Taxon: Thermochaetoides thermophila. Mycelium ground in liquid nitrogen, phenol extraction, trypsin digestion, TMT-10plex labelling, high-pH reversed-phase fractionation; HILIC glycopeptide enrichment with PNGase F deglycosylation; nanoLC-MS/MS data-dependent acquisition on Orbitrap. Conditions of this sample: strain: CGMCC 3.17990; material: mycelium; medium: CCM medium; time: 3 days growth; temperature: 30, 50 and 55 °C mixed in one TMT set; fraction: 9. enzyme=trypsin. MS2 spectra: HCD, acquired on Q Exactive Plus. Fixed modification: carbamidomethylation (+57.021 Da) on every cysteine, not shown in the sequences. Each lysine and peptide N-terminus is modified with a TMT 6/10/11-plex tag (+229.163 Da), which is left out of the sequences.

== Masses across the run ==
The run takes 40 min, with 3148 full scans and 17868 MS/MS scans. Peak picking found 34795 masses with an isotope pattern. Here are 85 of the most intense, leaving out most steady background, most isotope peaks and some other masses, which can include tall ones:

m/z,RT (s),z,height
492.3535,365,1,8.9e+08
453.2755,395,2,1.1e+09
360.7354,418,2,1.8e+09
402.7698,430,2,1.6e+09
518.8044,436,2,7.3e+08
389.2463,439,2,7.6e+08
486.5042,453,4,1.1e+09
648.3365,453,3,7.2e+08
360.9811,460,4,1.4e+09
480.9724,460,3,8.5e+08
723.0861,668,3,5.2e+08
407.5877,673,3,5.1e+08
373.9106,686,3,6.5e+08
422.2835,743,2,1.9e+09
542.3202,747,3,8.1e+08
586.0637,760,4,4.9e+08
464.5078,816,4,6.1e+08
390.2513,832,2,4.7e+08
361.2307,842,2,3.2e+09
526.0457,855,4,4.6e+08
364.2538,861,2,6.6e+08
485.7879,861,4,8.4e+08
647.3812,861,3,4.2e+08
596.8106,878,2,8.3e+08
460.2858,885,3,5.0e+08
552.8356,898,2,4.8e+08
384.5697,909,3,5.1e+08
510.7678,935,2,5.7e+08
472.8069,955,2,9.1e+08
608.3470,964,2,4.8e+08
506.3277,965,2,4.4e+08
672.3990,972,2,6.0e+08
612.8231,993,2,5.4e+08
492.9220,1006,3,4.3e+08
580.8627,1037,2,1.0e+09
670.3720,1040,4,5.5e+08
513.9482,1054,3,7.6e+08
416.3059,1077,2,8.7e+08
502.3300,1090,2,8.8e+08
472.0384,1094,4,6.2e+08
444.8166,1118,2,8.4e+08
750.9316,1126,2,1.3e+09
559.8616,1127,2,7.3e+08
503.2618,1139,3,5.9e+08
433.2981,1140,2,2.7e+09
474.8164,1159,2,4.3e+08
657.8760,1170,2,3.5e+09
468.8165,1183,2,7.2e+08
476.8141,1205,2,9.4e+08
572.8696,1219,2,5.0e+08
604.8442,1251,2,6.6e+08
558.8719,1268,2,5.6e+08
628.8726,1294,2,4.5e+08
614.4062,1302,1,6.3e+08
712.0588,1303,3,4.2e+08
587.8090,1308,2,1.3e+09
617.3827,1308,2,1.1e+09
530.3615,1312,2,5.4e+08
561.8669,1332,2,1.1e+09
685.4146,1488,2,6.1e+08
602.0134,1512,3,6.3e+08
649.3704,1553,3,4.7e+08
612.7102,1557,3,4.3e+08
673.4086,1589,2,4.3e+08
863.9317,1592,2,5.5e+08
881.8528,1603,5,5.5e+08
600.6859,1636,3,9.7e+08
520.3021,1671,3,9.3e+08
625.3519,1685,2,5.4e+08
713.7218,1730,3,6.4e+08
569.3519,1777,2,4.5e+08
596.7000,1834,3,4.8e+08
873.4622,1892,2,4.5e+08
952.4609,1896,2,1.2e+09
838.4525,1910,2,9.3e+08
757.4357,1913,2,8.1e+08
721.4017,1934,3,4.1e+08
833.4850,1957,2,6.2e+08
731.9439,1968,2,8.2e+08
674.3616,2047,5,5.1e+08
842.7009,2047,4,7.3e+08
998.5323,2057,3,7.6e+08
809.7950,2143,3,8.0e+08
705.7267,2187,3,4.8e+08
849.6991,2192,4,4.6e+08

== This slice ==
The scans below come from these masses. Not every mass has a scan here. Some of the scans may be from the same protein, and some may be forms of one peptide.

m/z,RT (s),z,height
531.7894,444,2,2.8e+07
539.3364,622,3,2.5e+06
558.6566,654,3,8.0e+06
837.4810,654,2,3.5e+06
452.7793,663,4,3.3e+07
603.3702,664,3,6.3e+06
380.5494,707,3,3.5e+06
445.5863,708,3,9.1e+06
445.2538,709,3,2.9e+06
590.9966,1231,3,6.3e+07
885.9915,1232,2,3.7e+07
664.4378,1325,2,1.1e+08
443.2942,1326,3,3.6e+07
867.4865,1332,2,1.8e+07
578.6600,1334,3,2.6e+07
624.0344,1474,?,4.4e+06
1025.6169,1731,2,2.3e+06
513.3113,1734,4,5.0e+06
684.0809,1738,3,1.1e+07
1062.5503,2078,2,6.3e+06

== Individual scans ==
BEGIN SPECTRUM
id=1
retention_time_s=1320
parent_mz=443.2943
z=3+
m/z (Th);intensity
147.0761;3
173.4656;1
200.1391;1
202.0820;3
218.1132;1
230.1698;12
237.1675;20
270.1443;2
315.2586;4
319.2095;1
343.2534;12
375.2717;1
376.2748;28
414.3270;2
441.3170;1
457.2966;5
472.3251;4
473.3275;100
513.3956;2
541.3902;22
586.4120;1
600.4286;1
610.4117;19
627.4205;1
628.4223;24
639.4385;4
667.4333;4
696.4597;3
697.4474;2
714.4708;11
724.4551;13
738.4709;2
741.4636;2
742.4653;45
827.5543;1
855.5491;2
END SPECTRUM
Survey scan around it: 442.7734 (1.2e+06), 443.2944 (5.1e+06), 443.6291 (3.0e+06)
Assignment: IVVSNLPK
Reliability: 99%
Matched peaks:
  202.0820 internal SN
  230.1698 tag ion
  237.1675 y2 2+
  315.2586 a1
  343.2534 b1
  376.2748 y1
  414.3270 a2
  473.3275 y2
  513.3956 a3
  541.3902 b3
  586.4120 y3
  600.4286 a4
  610.4117 b4-H2O
  628.4223 b4
  714.4708 a5
  724.4551 b5-H2O
  742.4653 b5
  827.5543 a6
  855.5491 b6

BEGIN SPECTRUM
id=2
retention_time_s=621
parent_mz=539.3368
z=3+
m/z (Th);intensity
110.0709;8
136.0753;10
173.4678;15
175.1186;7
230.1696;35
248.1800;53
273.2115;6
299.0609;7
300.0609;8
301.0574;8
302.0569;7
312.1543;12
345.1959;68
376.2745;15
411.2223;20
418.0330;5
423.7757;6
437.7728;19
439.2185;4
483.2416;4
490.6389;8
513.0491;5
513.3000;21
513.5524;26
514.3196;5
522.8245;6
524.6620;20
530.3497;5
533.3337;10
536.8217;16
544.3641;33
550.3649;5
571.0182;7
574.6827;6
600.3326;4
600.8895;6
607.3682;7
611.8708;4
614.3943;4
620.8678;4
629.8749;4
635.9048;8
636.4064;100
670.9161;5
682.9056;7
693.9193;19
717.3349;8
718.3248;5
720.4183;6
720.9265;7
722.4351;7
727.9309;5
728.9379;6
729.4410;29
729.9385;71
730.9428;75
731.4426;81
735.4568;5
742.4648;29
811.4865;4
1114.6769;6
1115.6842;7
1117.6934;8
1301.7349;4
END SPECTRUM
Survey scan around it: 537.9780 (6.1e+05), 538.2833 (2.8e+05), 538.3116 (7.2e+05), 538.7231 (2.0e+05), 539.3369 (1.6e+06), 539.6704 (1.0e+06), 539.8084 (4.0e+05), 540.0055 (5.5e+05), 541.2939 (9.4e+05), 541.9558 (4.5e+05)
Assignment: N[+0.9840]ATKPTPAK
Reliability: 99%
Matched peaks:
  230.1696 tag ion
  345.1959 b1
  376.2745 y1
  437.7728 b4 2+
  530.3497 internal ATK
  533.3337 precursor-H2O 3+
  536.8217 b6 2+
  544.3641 y3
  550.3649 y6 2+
  600.8895 y7 2+
  620.8678 b8 2+
  636.4064 y8 2+
  742.4648 y5

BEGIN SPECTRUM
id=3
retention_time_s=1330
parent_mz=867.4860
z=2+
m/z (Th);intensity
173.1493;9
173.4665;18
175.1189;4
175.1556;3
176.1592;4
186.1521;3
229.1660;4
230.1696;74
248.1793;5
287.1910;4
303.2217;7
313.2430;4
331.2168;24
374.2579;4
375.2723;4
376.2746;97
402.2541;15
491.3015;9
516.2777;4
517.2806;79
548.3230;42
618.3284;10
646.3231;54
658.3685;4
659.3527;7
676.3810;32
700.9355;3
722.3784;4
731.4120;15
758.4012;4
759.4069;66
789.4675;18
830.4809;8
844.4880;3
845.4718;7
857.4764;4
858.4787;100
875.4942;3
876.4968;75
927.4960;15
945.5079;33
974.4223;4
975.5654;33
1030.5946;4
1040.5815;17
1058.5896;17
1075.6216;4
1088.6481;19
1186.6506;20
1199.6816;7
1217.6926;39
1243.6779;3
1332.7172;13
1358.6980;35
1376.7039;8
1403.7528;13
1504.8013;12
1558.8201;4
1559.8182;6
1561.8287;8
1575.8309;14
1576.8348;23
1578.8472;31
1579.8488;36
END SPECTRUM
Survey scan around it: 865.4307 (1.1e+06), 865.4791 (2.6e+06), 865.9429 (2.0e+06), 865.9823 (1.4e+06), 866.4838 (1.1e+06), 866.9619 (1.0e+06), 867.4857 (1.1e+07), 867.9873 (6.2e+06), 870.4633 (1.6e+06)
Assignment: TADELVSLQGDK
Reliability: 99%
Matched peaks:
  230.1696 tag ion
  303.2217 a1
  331.2168 b1
  374.2579 a2
  376.2746 y1
  402.2541 b2
  491.3015 y2
  517.2806 b3
  548.3230 y3
  618.3284 a4
  646.3231 b4
  658.3685 y4-H2O
  659.3527 y4-NH3
  676.3810 y4
  731.4120 a5
  759.4069 b5
  789.4675 y5
  830.4809 a6
  858.4787 b6
  876.4968 y6
  927.4960 b7-H2O
  945.5079 b7
  975.5654 y7
  1030.5946 a8
  1040.5815 b8-H2O
  1058.5896 b8
  1088.6481 y8
  1186.6506 b9
  1199.6816 y9-H2O
  1217.6926 y9
  1243.6779 b10
  1332.7172 y10
  1358.6980 b11
  1403.7528 y11

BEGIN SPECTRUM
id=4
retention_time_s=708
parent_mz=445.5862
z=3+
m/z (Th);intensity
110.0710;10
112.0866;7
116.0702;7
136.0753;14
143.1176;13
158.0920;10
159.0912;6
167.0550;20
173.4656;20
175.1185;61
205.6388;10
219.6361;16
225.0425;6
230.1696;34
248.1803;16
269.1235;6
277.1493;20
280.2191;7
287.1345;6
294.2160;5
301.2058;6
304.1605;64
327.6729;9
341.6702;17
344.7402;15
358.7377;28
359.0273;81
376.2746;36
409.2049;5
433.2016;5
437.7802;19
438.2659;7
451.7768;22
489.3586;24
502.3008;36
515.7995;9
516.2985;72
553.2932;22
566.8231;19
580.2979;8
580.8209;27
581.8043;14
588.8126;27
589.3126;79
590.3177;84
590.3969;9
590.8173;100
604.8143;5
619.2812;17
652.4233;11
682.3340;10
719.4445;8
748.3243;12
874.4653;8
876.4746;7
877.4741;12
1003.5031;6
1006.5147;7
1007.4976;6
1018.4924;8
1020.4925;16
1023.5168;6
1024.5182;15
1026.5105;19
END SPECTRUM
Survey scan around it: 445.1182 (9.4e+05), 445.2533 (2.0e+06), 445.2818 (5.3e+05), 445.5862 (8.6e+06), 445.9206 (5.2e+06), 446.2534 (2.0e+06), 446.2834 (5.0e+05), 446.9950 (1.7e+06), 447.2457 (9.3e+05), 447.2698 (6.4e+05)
Assignment: AHDEYLK picked at isotope +1
Reliability: 80%
Matched peaks:
  110.0710 H immonium
  136.0753 Y immonium
  219.6361 b2 2+
  230.1696 tag ion
  277.1493 b3 2+
  301.2058 b1
  341.6702 b4 2+
  376.2746 y1
  438.2659 b2
  489.3586 y2
  553.2932 b3
  652.4233 y3
  682.3340 b4

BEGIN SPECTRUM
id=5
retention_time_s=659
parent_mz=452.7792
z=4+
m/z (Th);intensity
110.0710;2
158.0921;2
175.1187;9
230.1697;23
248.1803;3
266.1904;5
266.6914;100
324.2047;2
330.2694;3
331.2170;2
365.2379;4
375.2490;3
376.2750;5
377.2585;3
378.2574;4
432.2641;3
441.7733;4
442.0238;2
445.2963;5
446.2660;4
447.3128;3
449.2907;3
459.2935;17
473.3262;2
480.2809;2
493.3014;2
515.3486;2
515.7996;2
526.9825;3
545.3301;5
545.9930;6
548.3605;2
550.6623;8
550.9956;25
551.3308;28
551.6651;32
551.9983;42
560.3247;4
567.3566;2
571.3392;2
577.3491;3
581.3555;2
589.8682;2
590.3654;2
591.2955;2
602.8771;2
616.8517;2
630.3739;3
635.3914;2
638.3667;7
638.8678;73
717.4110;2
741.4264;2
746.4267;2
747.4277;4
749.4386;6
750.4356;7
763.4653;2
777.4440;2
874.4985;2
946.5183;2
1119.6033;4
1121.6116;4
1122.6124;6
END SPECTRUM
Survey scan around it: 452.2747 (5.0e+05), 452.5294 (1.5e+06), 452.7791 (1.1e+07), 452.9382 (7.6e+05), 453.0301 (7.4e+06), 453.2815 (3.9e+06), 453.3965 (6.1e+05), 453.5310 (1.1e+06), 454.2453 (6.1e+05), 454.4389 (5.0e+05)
Assignment: TTQKPFDKR
Reliability: 99%
Matched peaks:
  158.0921 y1-NH3
  175.1187 y1
  230.1697 tag ion
  266.6914 y2 2+
  324.2047 y3 2+
  331.2170 b1
  432.2641 b2
  446.2660 y5 2+
  459.2935 b4 2+
  493.3014 y8 3+
  515.3486 y2-NH3
  545.3301 b8 3+
  560.3247 b3
  581.3555 b6 2+
  630.3739 y3-NH3
  638.8678 b7 2+
  717.4110 internal KPFD
  777.4440 y4-NH3
  874.4985 y5-NH3

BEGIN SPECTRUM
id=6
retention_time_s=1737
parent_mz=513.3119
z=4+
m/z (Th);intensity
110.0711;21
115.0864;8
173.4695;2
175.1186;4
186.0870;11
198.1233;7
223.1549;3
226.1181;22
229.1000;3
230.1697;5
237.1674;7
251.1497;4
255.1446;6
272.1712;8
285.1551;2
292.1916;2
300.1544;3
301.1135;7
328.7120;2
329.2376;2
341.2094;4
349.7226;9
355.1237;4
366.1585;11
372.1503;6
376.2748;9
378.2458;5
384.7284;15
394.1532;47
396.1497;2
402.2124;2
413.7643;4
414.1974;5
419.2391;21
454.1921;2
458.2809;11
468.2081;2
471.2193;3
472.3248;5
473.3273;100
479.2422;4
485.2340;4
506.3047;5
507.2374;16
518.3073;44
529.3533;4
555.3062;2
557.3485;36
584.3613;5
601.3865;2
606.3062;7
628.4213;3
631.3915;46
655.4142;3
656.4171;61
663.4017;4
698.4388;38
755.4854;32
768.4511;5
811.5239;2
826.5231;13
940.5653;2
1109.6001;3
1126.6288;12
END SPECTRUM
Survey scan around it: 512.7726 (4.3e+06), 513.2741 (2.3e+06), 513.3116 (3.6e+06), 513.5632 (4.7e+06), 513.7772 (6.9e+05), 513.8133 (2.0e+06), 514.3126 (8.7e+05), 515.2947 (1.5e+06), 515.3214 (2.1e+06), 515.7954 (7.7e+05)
Assignment: VEVVVANADLIPQPK
Reliability: 99%
Matched peaks:
  186.0870 internal AN
  198.1233 internal PQ-CO
  226.1181 internal PQ
  230.1697 tag ion
  237.1674 y2 2+
  285.1551 internal VAN
  300.1544 internal ADL
  301.1135 internal NAD
  329.2376 b1
  341.2094 y4-NH3 2+
  349.7226 y4 2+
  372.1503 internal ANAD
  376.2748 y1
  414.1974 internal NADL
  458.2809 b2
  473.3273 y2
  529.3533 a3
  557.3485 b3
  584.3613 y3-NH3
  601.3865 y3
  628.4213 a4
  656.4171 b4
  698.4388 y4
  755.4854 b5
  811.5239 y5
  826.5231 b6
  940.5653 b7
  1109.6001 b9-NH3
  1126.6288 b9

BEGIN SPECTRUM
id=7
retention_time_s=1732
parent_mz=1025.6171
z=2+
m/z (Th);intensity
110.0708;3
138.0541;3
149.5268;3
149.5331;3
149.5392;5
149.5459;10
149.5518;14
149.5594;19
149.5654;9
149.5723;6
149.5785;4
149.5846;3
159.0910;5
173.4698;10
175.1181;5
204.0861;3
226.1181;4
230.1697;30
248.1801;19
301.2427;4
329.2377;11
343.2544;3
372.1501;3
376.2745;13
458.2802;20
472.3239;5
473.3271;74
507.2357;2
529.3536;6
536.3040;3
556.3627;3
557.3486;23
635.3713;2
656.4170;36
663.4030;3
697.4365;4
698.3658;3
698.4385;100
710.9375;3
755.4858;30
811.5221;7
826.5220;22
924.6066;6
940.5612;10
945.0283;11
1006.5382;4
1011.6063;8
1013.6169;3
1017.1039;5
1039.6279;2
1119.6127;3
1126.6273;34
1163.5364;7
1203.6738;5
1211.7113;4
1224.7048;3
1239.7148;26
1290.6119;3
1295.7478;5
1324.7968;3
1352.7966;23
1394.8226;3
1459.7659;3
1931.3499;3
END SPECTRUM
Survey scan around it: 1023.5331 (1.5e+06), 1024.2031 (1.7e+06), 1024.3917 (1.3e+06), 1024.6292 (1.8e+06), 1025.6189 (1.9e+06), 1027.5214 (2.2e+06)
The same neutral mass as scan 6, in a different charge state and at about the same time. Recurring here: that scan's b5, b6, b7, b9, y1, y2, y4 and y5.
Assignment: VEVVVANADLIPQPK
Reliability: 99%
Matched peaks:
  226.1181 internal PQ
  230.1697 tag ion
  301.2427 a1
  329.2377 b1
  372.1501 internal ANAD
  376.2745 y1
  458.2802 b2
  473.3271 y2
  529.3536 a3
  557.3486 b3
  656.4170 b4
  698.4385 y4
  755.4858 b5
  811.5221 y5
  826.5220 b6
  924.6066 y6
  940.5612 b7
  1011.6063 b8
  1017.1039 precursor-NH3 2+
  1039.6279 y7
  1126.6273 b9
  1211.7113 a10
  1224.7048 y9
  1239.7148 b10
  1295.7478 y10
  1324.7968 a11
  1352.7966 b11
  1394.8226 y11

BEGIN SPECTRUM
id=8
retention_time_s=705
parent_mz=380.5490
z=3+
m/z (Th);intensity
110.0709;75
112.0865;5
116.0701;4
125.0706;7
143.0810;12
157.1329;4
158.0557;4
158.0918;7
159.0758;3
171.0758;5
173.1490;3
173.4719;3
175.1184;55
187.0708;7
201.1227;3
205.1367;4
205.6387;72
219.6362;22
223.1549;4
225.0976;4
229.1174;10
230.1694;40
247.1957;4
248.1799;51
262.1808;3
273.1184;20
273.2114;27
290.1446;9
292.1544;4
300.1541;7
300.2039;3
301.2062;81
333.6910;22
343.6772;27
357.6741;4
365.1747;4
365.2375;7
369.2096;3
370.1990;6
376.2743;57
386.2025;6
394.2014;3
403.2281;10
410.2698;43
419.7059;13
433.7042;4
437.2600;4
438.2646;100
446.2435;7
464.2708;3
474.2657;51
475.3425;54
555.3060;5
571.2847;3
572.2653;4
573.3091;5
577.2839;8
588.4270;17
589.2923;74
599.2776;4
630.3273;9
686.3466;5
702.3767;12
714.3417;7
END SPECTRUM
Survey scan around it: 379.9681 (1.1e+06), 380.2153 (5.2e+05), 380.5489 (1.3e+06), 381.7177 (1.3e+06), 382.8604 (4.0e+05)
Assignment: AHIDALDR
Reliability: 99%
Matched peaks:
  110.0709 H immonium
  112.0865 R-NH3 immonium
  158.0918 y1-NH3
  159.0758 internal DA-CO
  175.1184 y1
  187.0708 internal DA
  201.1227 internal ID-CO
  219.6362 b2 2+
  229.1174 internal ID
  230.1694 tag ion
  273.1184 y2-NH3
  273.2114 a1
  290.1446 y2
  300.1541 internal IDA
  301.2062 b1
  333.6910 b4 2+
  369.2096 b5 2+
  386.2025 y3-NH3
  403.2281 y3
  410.2698 a2
  438.2646 b2
  474.2657 y4
  571.2847 y5-H2O
  572.2653 y5-NH3
  589.2923 y5
  702.3767 y6

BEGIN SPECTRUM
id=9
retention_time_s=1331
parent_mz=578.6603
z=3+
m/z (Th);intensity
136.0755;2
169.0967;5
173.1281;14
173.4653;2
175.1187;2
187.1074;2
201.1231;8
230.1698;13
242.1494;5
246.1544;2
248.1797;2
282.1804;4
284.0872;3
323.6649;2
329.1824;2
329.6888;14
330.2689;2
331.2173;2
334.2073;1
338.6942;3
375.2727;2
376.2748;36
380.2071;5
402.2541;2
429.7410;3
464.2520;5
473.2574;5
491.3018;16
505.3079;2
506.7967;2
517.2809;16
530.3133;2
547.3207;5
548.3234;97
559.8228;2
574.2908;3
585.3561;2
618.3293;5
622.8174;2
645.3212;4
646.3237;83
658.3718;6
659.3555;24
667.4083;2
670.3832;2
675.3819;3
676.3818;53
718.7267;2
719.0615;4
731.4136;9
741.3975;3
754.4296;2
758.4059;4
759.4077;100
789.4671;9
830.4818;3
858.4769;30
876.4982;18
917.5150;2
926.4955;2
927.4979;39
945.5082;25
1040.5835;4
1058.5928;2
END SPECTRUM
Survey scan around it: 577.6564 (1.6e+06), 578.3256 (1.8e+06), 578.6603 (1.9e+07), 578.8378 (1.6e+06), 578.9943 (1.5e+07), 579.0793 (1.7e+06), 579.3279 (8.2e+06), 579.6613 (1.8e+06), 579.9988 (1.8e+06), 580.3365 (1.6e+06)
Same neutral mass as scan 3, at another charge and at about the same time. Shared peaks include scan 3's b7, b8, y1, y2, y3, y4, y5 and y6.
Assignment: TADELVSLQGDK
Reliability: 99%
Matched peaks:
  169.0967 internal VS-H2O
  173.1281 internal SL-CO
  187.1074 internal VS
  201.1231 internal SL
  230.1698 tag ion
  242.1494 internal LQ
  246.1544 y2 2+
  329.1824 internal SLQ
  329.6888 y4-H2O 2+
  331.2173 b1
  338.6942 y4 2+
  376.2748 y1
  402.2541 b2
  491.3018 y2
  517.2809 b3
  530.3133 y3-H2O
  548.3234 y3
  618.3293 a4
  646.3237 b4
  658.3718 y4-H2O
  659.3555 y4-NH3
  676.3818 y4
  731.4136 a5
  741.3975 b5-H2O
  759.4077 b5
  789.4671 y5
  830.4818 a6
  858.4769 b6
  876.4982 y6
  917.5150 a7
  927.4979 b7-H2O
  945.5082 b7
  1040.5835 b8-H2O
  1058.5928 b8

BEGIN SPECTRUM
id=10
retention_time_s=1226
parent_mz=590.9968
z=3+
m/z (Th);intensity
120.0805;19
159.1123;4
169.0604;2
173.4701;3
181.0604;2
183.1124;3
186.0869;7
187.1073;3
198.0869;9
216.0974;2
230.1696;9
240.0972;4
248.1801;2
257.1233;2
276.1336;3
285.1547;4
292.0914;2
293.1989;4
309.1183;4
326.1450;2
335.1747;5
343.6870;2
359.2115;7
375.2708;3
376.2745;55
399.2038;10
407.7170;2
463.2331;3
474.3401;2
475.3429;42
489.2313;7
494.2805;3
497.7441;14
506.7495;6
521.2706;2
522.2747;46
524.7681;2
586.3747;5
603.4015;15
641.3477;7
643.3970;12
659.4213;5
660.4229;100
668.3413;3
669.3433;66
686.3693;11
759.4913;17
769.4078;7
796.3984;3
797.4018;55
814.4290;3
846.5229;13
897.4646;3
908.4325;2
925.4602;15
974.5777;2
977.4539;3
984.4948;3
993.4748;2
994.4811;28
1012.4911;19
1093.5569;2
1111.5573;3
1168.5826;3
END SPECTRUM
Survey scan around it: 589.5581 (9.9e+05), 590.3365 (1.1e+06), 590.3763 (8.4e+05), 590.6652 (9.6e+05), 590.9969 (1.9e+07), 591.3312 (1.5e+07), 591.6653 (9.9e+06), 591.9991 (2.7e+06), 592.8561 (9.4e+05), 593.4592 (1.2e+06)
Assignment: EYFQQSVGQVK
Reliability: 99%
Matched peaks:
  120.0805 F immonium
  159.1123 internal SV-CO
  186.0869 internal GQ
  187.1073 internal SV
  198.0869 internal QS-H2O
  216.0974 internal QS
  230.1696 tag ion
  257.1233 internal QQ
  276.1336 internal FQ
  285.1547 internal VGQ
  359.2115 b1
  376.2745 y1
  475.3429 y2
  494.2805 a2
  522.2747 b2
  586.3747 y3-NH3
  603.4015 y3
  641.3477 a3
  643.3970 y4-NH3
  660.4229 y4
  669.3433 b3
  759.4913 y5
  769.4078 a4
  797.4018 b4
  846.5229 y6
  897.4646 a5
  908.4325 b5-NH3
  925.4602 b5
  974.5777 y7
  984.4948 a6
  994.4811 b6-H2O
  1012.4911 b6
  1093.5569 b7-H2O
  1111.5573 b7
  1168.5826 b8

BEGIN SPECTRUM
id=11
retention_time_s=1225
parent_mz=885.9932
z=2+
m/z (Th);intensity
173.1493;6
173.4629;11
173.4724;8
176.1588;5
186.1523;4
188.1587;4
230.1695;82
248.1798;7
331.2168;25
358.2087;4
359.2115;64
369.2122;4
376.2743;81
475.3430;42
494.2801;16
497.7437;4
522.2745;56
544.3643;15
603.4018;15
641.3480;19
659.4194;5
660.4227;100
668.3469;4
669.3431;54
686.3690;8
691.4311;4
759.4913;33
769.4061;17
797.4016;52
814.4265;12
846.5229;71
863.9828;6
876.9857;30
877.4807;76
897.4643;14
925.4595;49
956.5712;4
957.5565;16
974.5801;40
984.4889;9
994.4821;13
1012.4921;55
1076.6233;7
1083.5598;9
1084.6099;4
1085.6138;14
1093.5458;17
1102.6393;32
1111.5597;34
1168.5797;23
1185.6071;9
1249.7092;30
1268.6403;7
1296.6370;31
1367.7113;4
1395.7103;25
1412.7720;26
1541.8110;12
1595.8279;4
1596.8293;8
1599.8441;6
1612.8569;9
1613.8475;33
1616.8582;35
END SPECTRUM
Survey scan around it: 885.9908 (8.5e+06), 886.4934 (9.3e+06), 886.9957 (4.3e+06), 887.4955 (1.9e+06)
The same neutral mass as scan 10, in a different charge state and at about the same time. Recurring here: that scan's b8, y1, y2, y3, y4, y5, y6 and y7.
Assignment: EYFQQSVGQVK
Reliability: 99%
Matched peaks:
  230.1695 tag ion
  331.2168 a1
  359.2115 b1
  376.2743 y1
  475.3430 y2
  494.2801 a2
  522.2745 b2
  603.4018 y3
  641.3480 a3
  660.4227 y4
  669.3431 b3
  759.4913 y5
  769.4061 a4
  797.4016 b4
  846.5229 y6
  876.9857 precursor-H2O 2+
  877.4807 precursor-NH3 2+
  897.4643 a5
  925.4595 b5
  956.5712 y7-H2O
  957.5565 y7-NH3
  974.5801 y7
  994.4821 b6-H2O
  1012.4921 b6
  1083.5598 a7
  1085.6138 y8-NH3
  1093.5458 b7-H2O
  1102.6393 y8
  1111.5597 b7
  1168.5797 b8
  1249.7092 y9
  1268.6403 a9
  1296.6370 b9
  1367.7113 a10
  1395.7103 b10
  1412.7720 y10

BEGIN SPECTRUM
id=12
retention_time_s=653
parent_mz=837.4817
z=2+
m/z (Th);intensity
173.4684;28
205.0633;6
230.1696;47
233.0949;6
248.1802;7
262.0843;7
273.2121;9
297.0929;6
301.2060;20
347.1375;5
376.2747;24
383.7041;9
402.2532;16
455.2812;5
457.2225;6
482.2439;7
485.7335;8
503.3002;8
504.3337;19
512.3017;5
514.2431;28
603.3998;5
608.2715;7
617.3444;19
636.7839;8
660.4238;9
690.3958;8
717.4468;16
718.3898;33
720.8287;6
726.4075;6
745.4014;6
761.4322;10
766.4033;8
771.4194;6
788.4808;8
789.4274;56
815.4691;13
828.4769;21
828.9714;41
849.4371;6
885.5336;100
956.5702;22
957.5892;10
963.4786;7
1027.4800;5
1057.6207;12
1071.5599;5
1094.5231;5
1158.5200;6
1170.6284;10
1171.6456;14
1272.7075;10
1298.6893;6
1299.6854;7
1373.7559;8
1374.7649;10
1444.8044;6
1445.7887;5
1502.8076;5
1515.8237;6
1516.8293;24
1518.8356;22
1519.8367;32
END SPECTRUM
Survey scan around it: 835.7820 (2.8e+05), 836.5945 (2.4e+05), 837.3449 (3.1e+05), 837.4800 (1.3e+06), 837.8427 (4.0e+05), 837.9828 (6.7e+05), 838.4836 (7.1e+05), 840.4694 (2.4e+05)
Assignment: ATTNTAPAGGVQK
Reliability: 99%
Matched peaks:
  230.1696 tag ion
  273.2121 a1
  301.2060 b1
  376.2747 y1
  402.2532 b2
  503.3002 b3
  504.3337 y2
  603.3998 y3
  617.3444 b4
  660.4238 y4
  690.3958 a5
  717.4468 y5
  718.3898 b5
  761.4322 a6
  771.4194 b6-H2O
  788.4808 y6
  789.4274 b6
  828.4769 precursor-H2O 2+
  828.9714 precursor-NH3 2+
  885.5336 y7
  956.5702 y8
  1057.6207 y9
  1071.5599 b10
  1170.6284 b11
  1272.7075 y11
  1298.6893 b12
  1299.6854 b12 isotope
  1373.7559 y12
  1374.7649 y12 isotope

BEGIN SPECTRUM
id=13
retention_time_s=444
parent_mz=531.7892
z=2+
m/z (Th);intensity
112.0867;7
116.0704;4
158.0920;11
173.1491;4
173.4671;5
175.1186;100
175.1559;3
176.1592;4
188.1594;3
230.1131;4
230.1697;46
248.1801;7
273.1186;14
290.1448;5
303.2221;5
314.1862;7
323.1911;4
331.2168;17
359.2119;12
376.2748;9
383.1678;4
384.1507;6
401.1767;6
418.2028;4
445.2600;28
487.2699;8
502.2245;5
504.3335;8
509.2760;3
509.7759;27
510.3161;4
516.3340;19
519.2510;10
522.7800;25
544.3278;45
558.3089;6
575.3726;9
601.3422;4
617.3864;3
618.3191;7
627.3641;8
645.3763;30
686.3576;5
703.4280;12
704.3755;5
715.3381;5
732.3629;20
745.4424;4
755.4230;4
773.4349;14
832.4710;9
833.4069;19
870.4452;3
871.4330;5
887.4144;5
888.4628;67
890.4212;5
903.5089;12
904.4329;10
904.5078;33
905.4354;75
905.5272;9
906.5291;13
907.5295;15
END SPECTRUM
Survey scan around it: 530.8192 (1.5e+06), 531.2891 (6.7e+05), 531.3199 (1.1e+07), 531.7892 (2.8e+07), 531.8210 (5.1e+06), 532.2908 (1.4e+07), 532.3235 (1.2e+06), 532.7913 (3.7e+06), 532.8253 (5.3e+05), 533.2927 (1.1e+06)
Assignment: TNVTQDR
Reliability: 99%
Matched peaks:
  112.0867 R-NH3 immonium
  158.0920 y1-NH3
  175.1186 y1
  230.1131 internal TQ
  230.1697 tag ion
  273.1186 y2-NH3
  290.1448 y2
  303.2221 a1
  331.2168 b1
  401.1767 y3-NH3
  418.2028 y3
  445.2600 b2
  502.2245 y4-NH3
  516.3340 a3
  519.2510 y4
  522.7800 precursor-H2O 2+
  544.3278 b3
  618.3191 y5
  627.3641 b4-H2O
  645.3763 b4
  715.3381 y6-NH3
  732.3629 y6
  745.4424 a5
  755.4230 b5-H2O
  773.4349 b5
  870.4452 b6-H2O
  871.4330 b6-NH3
  888.4628 b6

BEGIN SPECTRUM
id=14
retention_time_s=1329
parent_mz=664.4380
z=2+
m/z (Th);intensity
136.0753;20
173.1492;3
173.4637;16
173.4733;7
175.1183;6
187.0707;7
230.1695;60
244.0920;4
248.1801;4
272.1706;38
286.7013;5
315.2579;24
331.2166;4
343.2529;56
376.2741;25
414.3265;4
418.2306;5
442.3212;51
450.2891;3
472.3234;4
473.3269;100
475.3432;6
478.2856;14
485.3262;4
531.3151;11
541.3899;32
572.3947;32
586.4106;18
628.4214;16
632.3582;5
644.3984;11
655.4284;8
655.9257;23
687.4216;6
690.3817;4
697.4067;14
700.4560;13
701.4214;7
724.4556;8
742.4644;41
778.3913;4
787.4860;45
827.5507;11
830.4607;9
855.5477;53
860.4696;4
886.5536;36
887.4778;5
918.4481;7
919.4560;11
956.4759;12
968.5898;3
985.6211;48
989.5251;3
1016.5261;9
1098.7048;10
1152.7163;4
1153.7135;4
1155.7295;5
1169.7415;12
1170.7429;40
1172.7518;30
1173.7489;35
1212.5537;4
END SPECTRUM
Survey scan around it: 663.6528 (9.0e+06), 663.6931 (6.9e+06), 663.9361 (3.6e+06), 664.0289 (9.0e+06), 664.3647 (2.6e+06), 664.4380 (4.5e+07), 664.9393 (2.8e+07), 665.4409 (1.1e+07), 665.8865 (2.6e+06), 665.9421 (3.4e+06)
Same neutral mass as scan 1, at another charge and at about the same time. Shared peaks include scan 1's b1, b3, b4, b5, b6, y1, y2 and y3.
Assignment: IVVSNLPK
Reliability: 99%
Matched peaks:
  230.1695 tag ion
  315.2579 a1
  343.2529 b1
  376.2741 y1
  414.3265 a2
  442.3212 b2
  473.3269 y2
  541.3899 b3
  586.4106 y3
  628.4214 b4
  655.4284 precursor-H2O 2+
  655.9257 precursor-NH3 2+
  700.4560 y4
  724.4556 b5-H2O
  742.4644 b5
  787.4860 y5
  827.5507 a6
  855.5477 b6
  886.5536 y6
  968.5898 y7-NH3
  985.6211 y7

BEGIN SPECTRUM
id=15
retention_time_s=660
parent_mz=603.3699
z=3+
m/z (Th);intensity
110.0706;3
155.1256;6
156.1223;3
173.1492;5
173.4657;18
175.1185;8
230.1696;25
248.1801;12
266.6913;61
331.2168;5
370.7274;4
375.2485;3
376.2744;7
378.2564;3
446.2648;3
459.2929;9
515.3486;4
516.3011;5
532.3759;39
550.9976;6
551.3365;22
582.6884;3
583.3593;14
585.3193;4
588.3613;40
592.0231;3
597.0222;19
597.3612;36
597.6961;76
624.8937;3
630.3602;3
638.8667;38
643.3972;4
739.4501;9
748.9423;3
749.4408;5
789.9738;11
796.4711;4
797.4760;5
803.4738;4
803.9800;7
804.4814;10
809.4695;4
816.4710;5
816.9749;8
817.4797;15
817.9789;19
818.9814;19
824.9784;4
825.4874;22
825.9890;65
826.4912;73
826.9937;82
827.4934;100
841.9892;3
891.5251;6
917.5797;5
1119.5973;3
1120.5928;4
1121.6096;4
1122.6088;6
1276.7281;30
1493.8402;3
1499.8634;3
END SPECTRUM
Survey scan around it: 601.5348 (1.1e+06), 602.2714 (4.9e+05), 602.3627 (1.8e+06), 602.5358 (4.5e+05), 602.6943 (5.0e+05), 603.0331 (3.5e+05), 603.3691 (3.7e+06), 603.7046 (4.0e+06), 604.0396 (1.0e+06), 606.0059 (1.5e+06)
Same neutral mass as scan 5, in a different charge state and at about the same time. The peaks in common include scan 5's b1, b4 2+, b7 2+, y1, y2 2+ and y5 2+.
Assignment: TTQKPFDKR
Reliability: 99%
Matched peaks:
  175.1185 y1
  230.1696 tag ion
  266.6913 y2 2+
  331.2168 b1
  446.2648 y5 2+
  459.2929 b4 2+
  515.3486 y2-NH3
  532.3759 y2
  597.3612 precursor-H2O 3+
  597.6961 precursor-NH3 3+
  624.8937 y6 2+
  630.3602 b7-NH3 2+
  638.8667 b7 2+
  739.4501 y8 2+
  891.5251 y5
  917.5797 b4
  1276.7281 b7

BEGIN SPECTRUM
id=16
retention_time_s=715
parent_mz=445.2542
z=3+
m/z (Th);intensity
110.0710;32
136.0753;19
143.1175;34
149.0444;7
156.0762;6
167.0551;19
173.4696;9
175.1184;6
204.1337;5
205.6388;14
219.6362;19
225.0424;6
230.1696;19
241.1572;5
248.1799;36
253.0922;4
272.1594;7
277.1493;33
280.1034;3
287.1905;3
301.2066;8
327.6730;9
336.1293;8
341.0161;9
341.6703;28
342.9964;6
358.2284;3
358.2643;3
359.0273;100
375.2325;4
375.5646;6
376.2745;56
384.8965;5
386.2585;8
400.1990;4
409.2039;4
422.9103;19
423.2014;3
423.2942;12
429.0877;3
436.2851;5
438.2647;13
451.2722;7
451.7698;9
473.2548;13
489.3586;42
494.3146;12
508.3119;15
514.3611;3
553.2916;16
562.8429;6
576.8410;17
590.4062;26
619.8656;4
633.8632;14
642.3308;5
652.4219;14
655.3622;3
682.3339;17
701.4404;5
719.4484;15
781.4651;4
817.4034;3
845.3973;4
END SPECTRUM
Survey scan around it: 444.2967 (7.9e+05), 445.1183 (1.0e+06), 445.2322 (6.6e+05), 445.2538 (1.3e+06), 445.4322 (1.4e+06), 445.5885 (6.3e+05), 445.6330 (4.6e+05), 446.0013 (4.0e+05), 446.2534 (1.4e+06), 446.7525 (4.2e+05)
Assignment: AHDEYLK
Reliability: 99%
Matched peaks:
  110.0710 H immonium
  136.0753 Y immonium
  219.6362 b2 2+
  230.1696 tag ion
  277.1493 b3 2+
  301.2066 b1
  341.6703 b4 2+
  358.2643 y1-H2O
  376.2745 y1
  423.2014 b5 2+
  438.2647 b2
  489.3586 y2
  553.2916 b3
  652.4219 y3
  682.3339 b4
  781.4651 y4
  817.4034 a5
  845.3973 b5

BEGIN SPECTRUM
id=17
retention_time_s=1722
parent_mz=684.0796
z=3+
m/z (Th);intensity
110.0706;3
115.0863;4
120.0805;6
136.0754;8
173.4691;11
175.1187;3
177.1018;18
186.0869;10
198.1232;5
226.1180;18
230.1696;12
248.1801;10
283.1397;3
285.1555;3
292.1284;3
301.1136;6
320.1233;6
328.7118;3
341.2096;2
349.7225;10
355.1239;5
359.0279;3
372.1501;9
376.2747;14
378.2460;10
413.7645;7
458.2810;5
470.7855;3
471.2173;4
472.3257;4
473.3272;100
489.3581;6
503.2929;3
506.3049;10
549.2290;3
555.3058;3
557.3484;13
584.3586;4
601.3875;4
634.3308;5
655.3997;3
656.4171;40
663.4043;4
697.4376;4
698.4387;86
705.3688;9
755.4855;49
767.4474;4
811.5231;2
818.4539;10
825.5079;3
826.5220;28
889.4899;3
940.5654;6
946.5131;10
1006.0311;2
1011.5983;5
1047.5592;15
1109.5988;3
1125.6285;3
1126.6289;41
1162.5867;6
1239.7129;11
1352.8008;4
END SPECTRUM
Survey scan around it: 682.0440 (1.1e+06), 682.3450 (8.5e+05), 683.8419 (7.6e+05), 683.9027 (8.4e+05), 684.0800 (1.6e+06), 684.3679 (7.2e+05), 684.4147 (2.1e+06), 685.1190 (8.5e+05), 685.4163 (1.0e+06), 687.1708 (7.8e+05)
Same neutral mass as scan 6, at another charge and at about the same time. Shared peaks include scan 6's b7, b9, y1, y2, y3, y4, y4 2+ and y5.
Assignment: VEVVVANADLIPQPK
Reliability: 99%
Matched peaks:
  186.0869 internal AN
  198.1232 internal PQ-CO
  226.1180 internal PQ
  230.1696 tag ion
  285.1555 internal VAN
  301.1136 internal NAD
  341.2096 y4-NH3 2+
  349.7225 y4 2+
  372.1501 internal ANAD
  376.2747 y1
  458.2810 b2
  473.3272 y2
  557.3484 b3
  584.3586 y3-NH3
  601.3875 y3
  656.4171 b4
  698.4387 y4
  755.4855 b5
  811.5231 y5
  826.5220 b6
  940.5654 b7
  1011.5983 b8
  1109.5988 b9-NH3
  1126.6289 b9
  1239.7129 b10
  1352.8008 b11

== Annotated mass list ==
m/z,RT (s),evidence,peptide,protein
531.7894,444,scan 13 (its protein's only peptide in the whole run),TNVTQDR,Phenol 2-monooxygenase-like protein (G0SDZ2) (rests on one peptide)
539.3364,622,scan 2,N[+0.9840]ATKPTPAK,Putative RNA annealing protein (G0RY68)
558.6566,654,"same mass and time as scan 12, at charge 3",ATTNTAPAGGVQK,Putative RNA annealing protein (G0RY68)
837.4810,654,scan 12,ATTNTAPAGGVQK,Putative RNA annealing protein (G0RY68)
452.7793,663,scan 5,TTQKPFDKR,Replication protein A subunit (G0SDH1)
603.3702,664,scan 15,TTQKPFDKR,Replication protein A subunit (G0SDH1)
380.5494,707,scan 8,AHIDALDR,Probable kinetochore protein NUF2 (G0S7N6)
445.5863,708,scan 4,AHDEYLK picked at isotope +1 (uncertain),"Probable kinetochore protein NUF2 (G0S7N6), if the peptide is right"
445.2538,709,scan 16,AHDEYLK,Probable kinetochore protein NUF2 (G0S7N6)
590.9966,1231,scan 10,EYFQQSVGQVK,Putative RNA annealing protein (G0RY68)
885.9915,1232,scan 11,EYFQQSVGQVK,Putative RNA annealing protein (G0RY68)
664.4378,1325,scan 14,IVVSNLPK,Putative RNA annealing protein (G0RY68)
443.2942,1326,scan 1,IVVSNLPK,Putative RNA annealing protein (G0RY68)
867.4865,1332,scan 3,TADELVSLQGDK,Replication protein A subunit (G0SDH1)
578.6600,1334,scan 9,TADELVSLQGDK,Replication protein A subunit (G0SDH1)
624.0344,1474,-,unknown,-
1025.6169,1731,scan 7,VEVVVANADLIPQPK,Putative RNA annealing protein (G0RY68)
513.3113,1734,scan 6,VEVVVANADLIPQPK,Putative RNA annealing protein (G0RY68)
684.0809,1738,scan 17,VEVVVANADLIPQPK,Putative RNA annealing protein (G0RY68)
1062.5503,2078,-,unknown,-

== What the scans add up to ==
- Scans 1, 2, 6, 7, 10, 11, 12, 14 and 17: 5 peptides of Putative RNA annealing protein (CTHT_0005620, G0RY68, Chaetomium thermophilum). These scans cover residues 33-45, 52-60, 70-77, 116-126 and 171-185 of its 277 residues.
- Scans 3, 5, 9 and 15: 2 peptides of Replication protein A subunit (CTHT_0051760, G0SDH1, Chaetomium thermophilum). These scans cover residues 336-344 and 546-557 of its 617 residues.
- Scans 8 and 16: 2 peptides of Probable kinetochore protein NUF2 (CTHT_0036970, G0S7N6, Chaetomium thermophilum). These scans cover residues 289-296 and 441-447 of its 463 residues. Scan 4 may belong here too.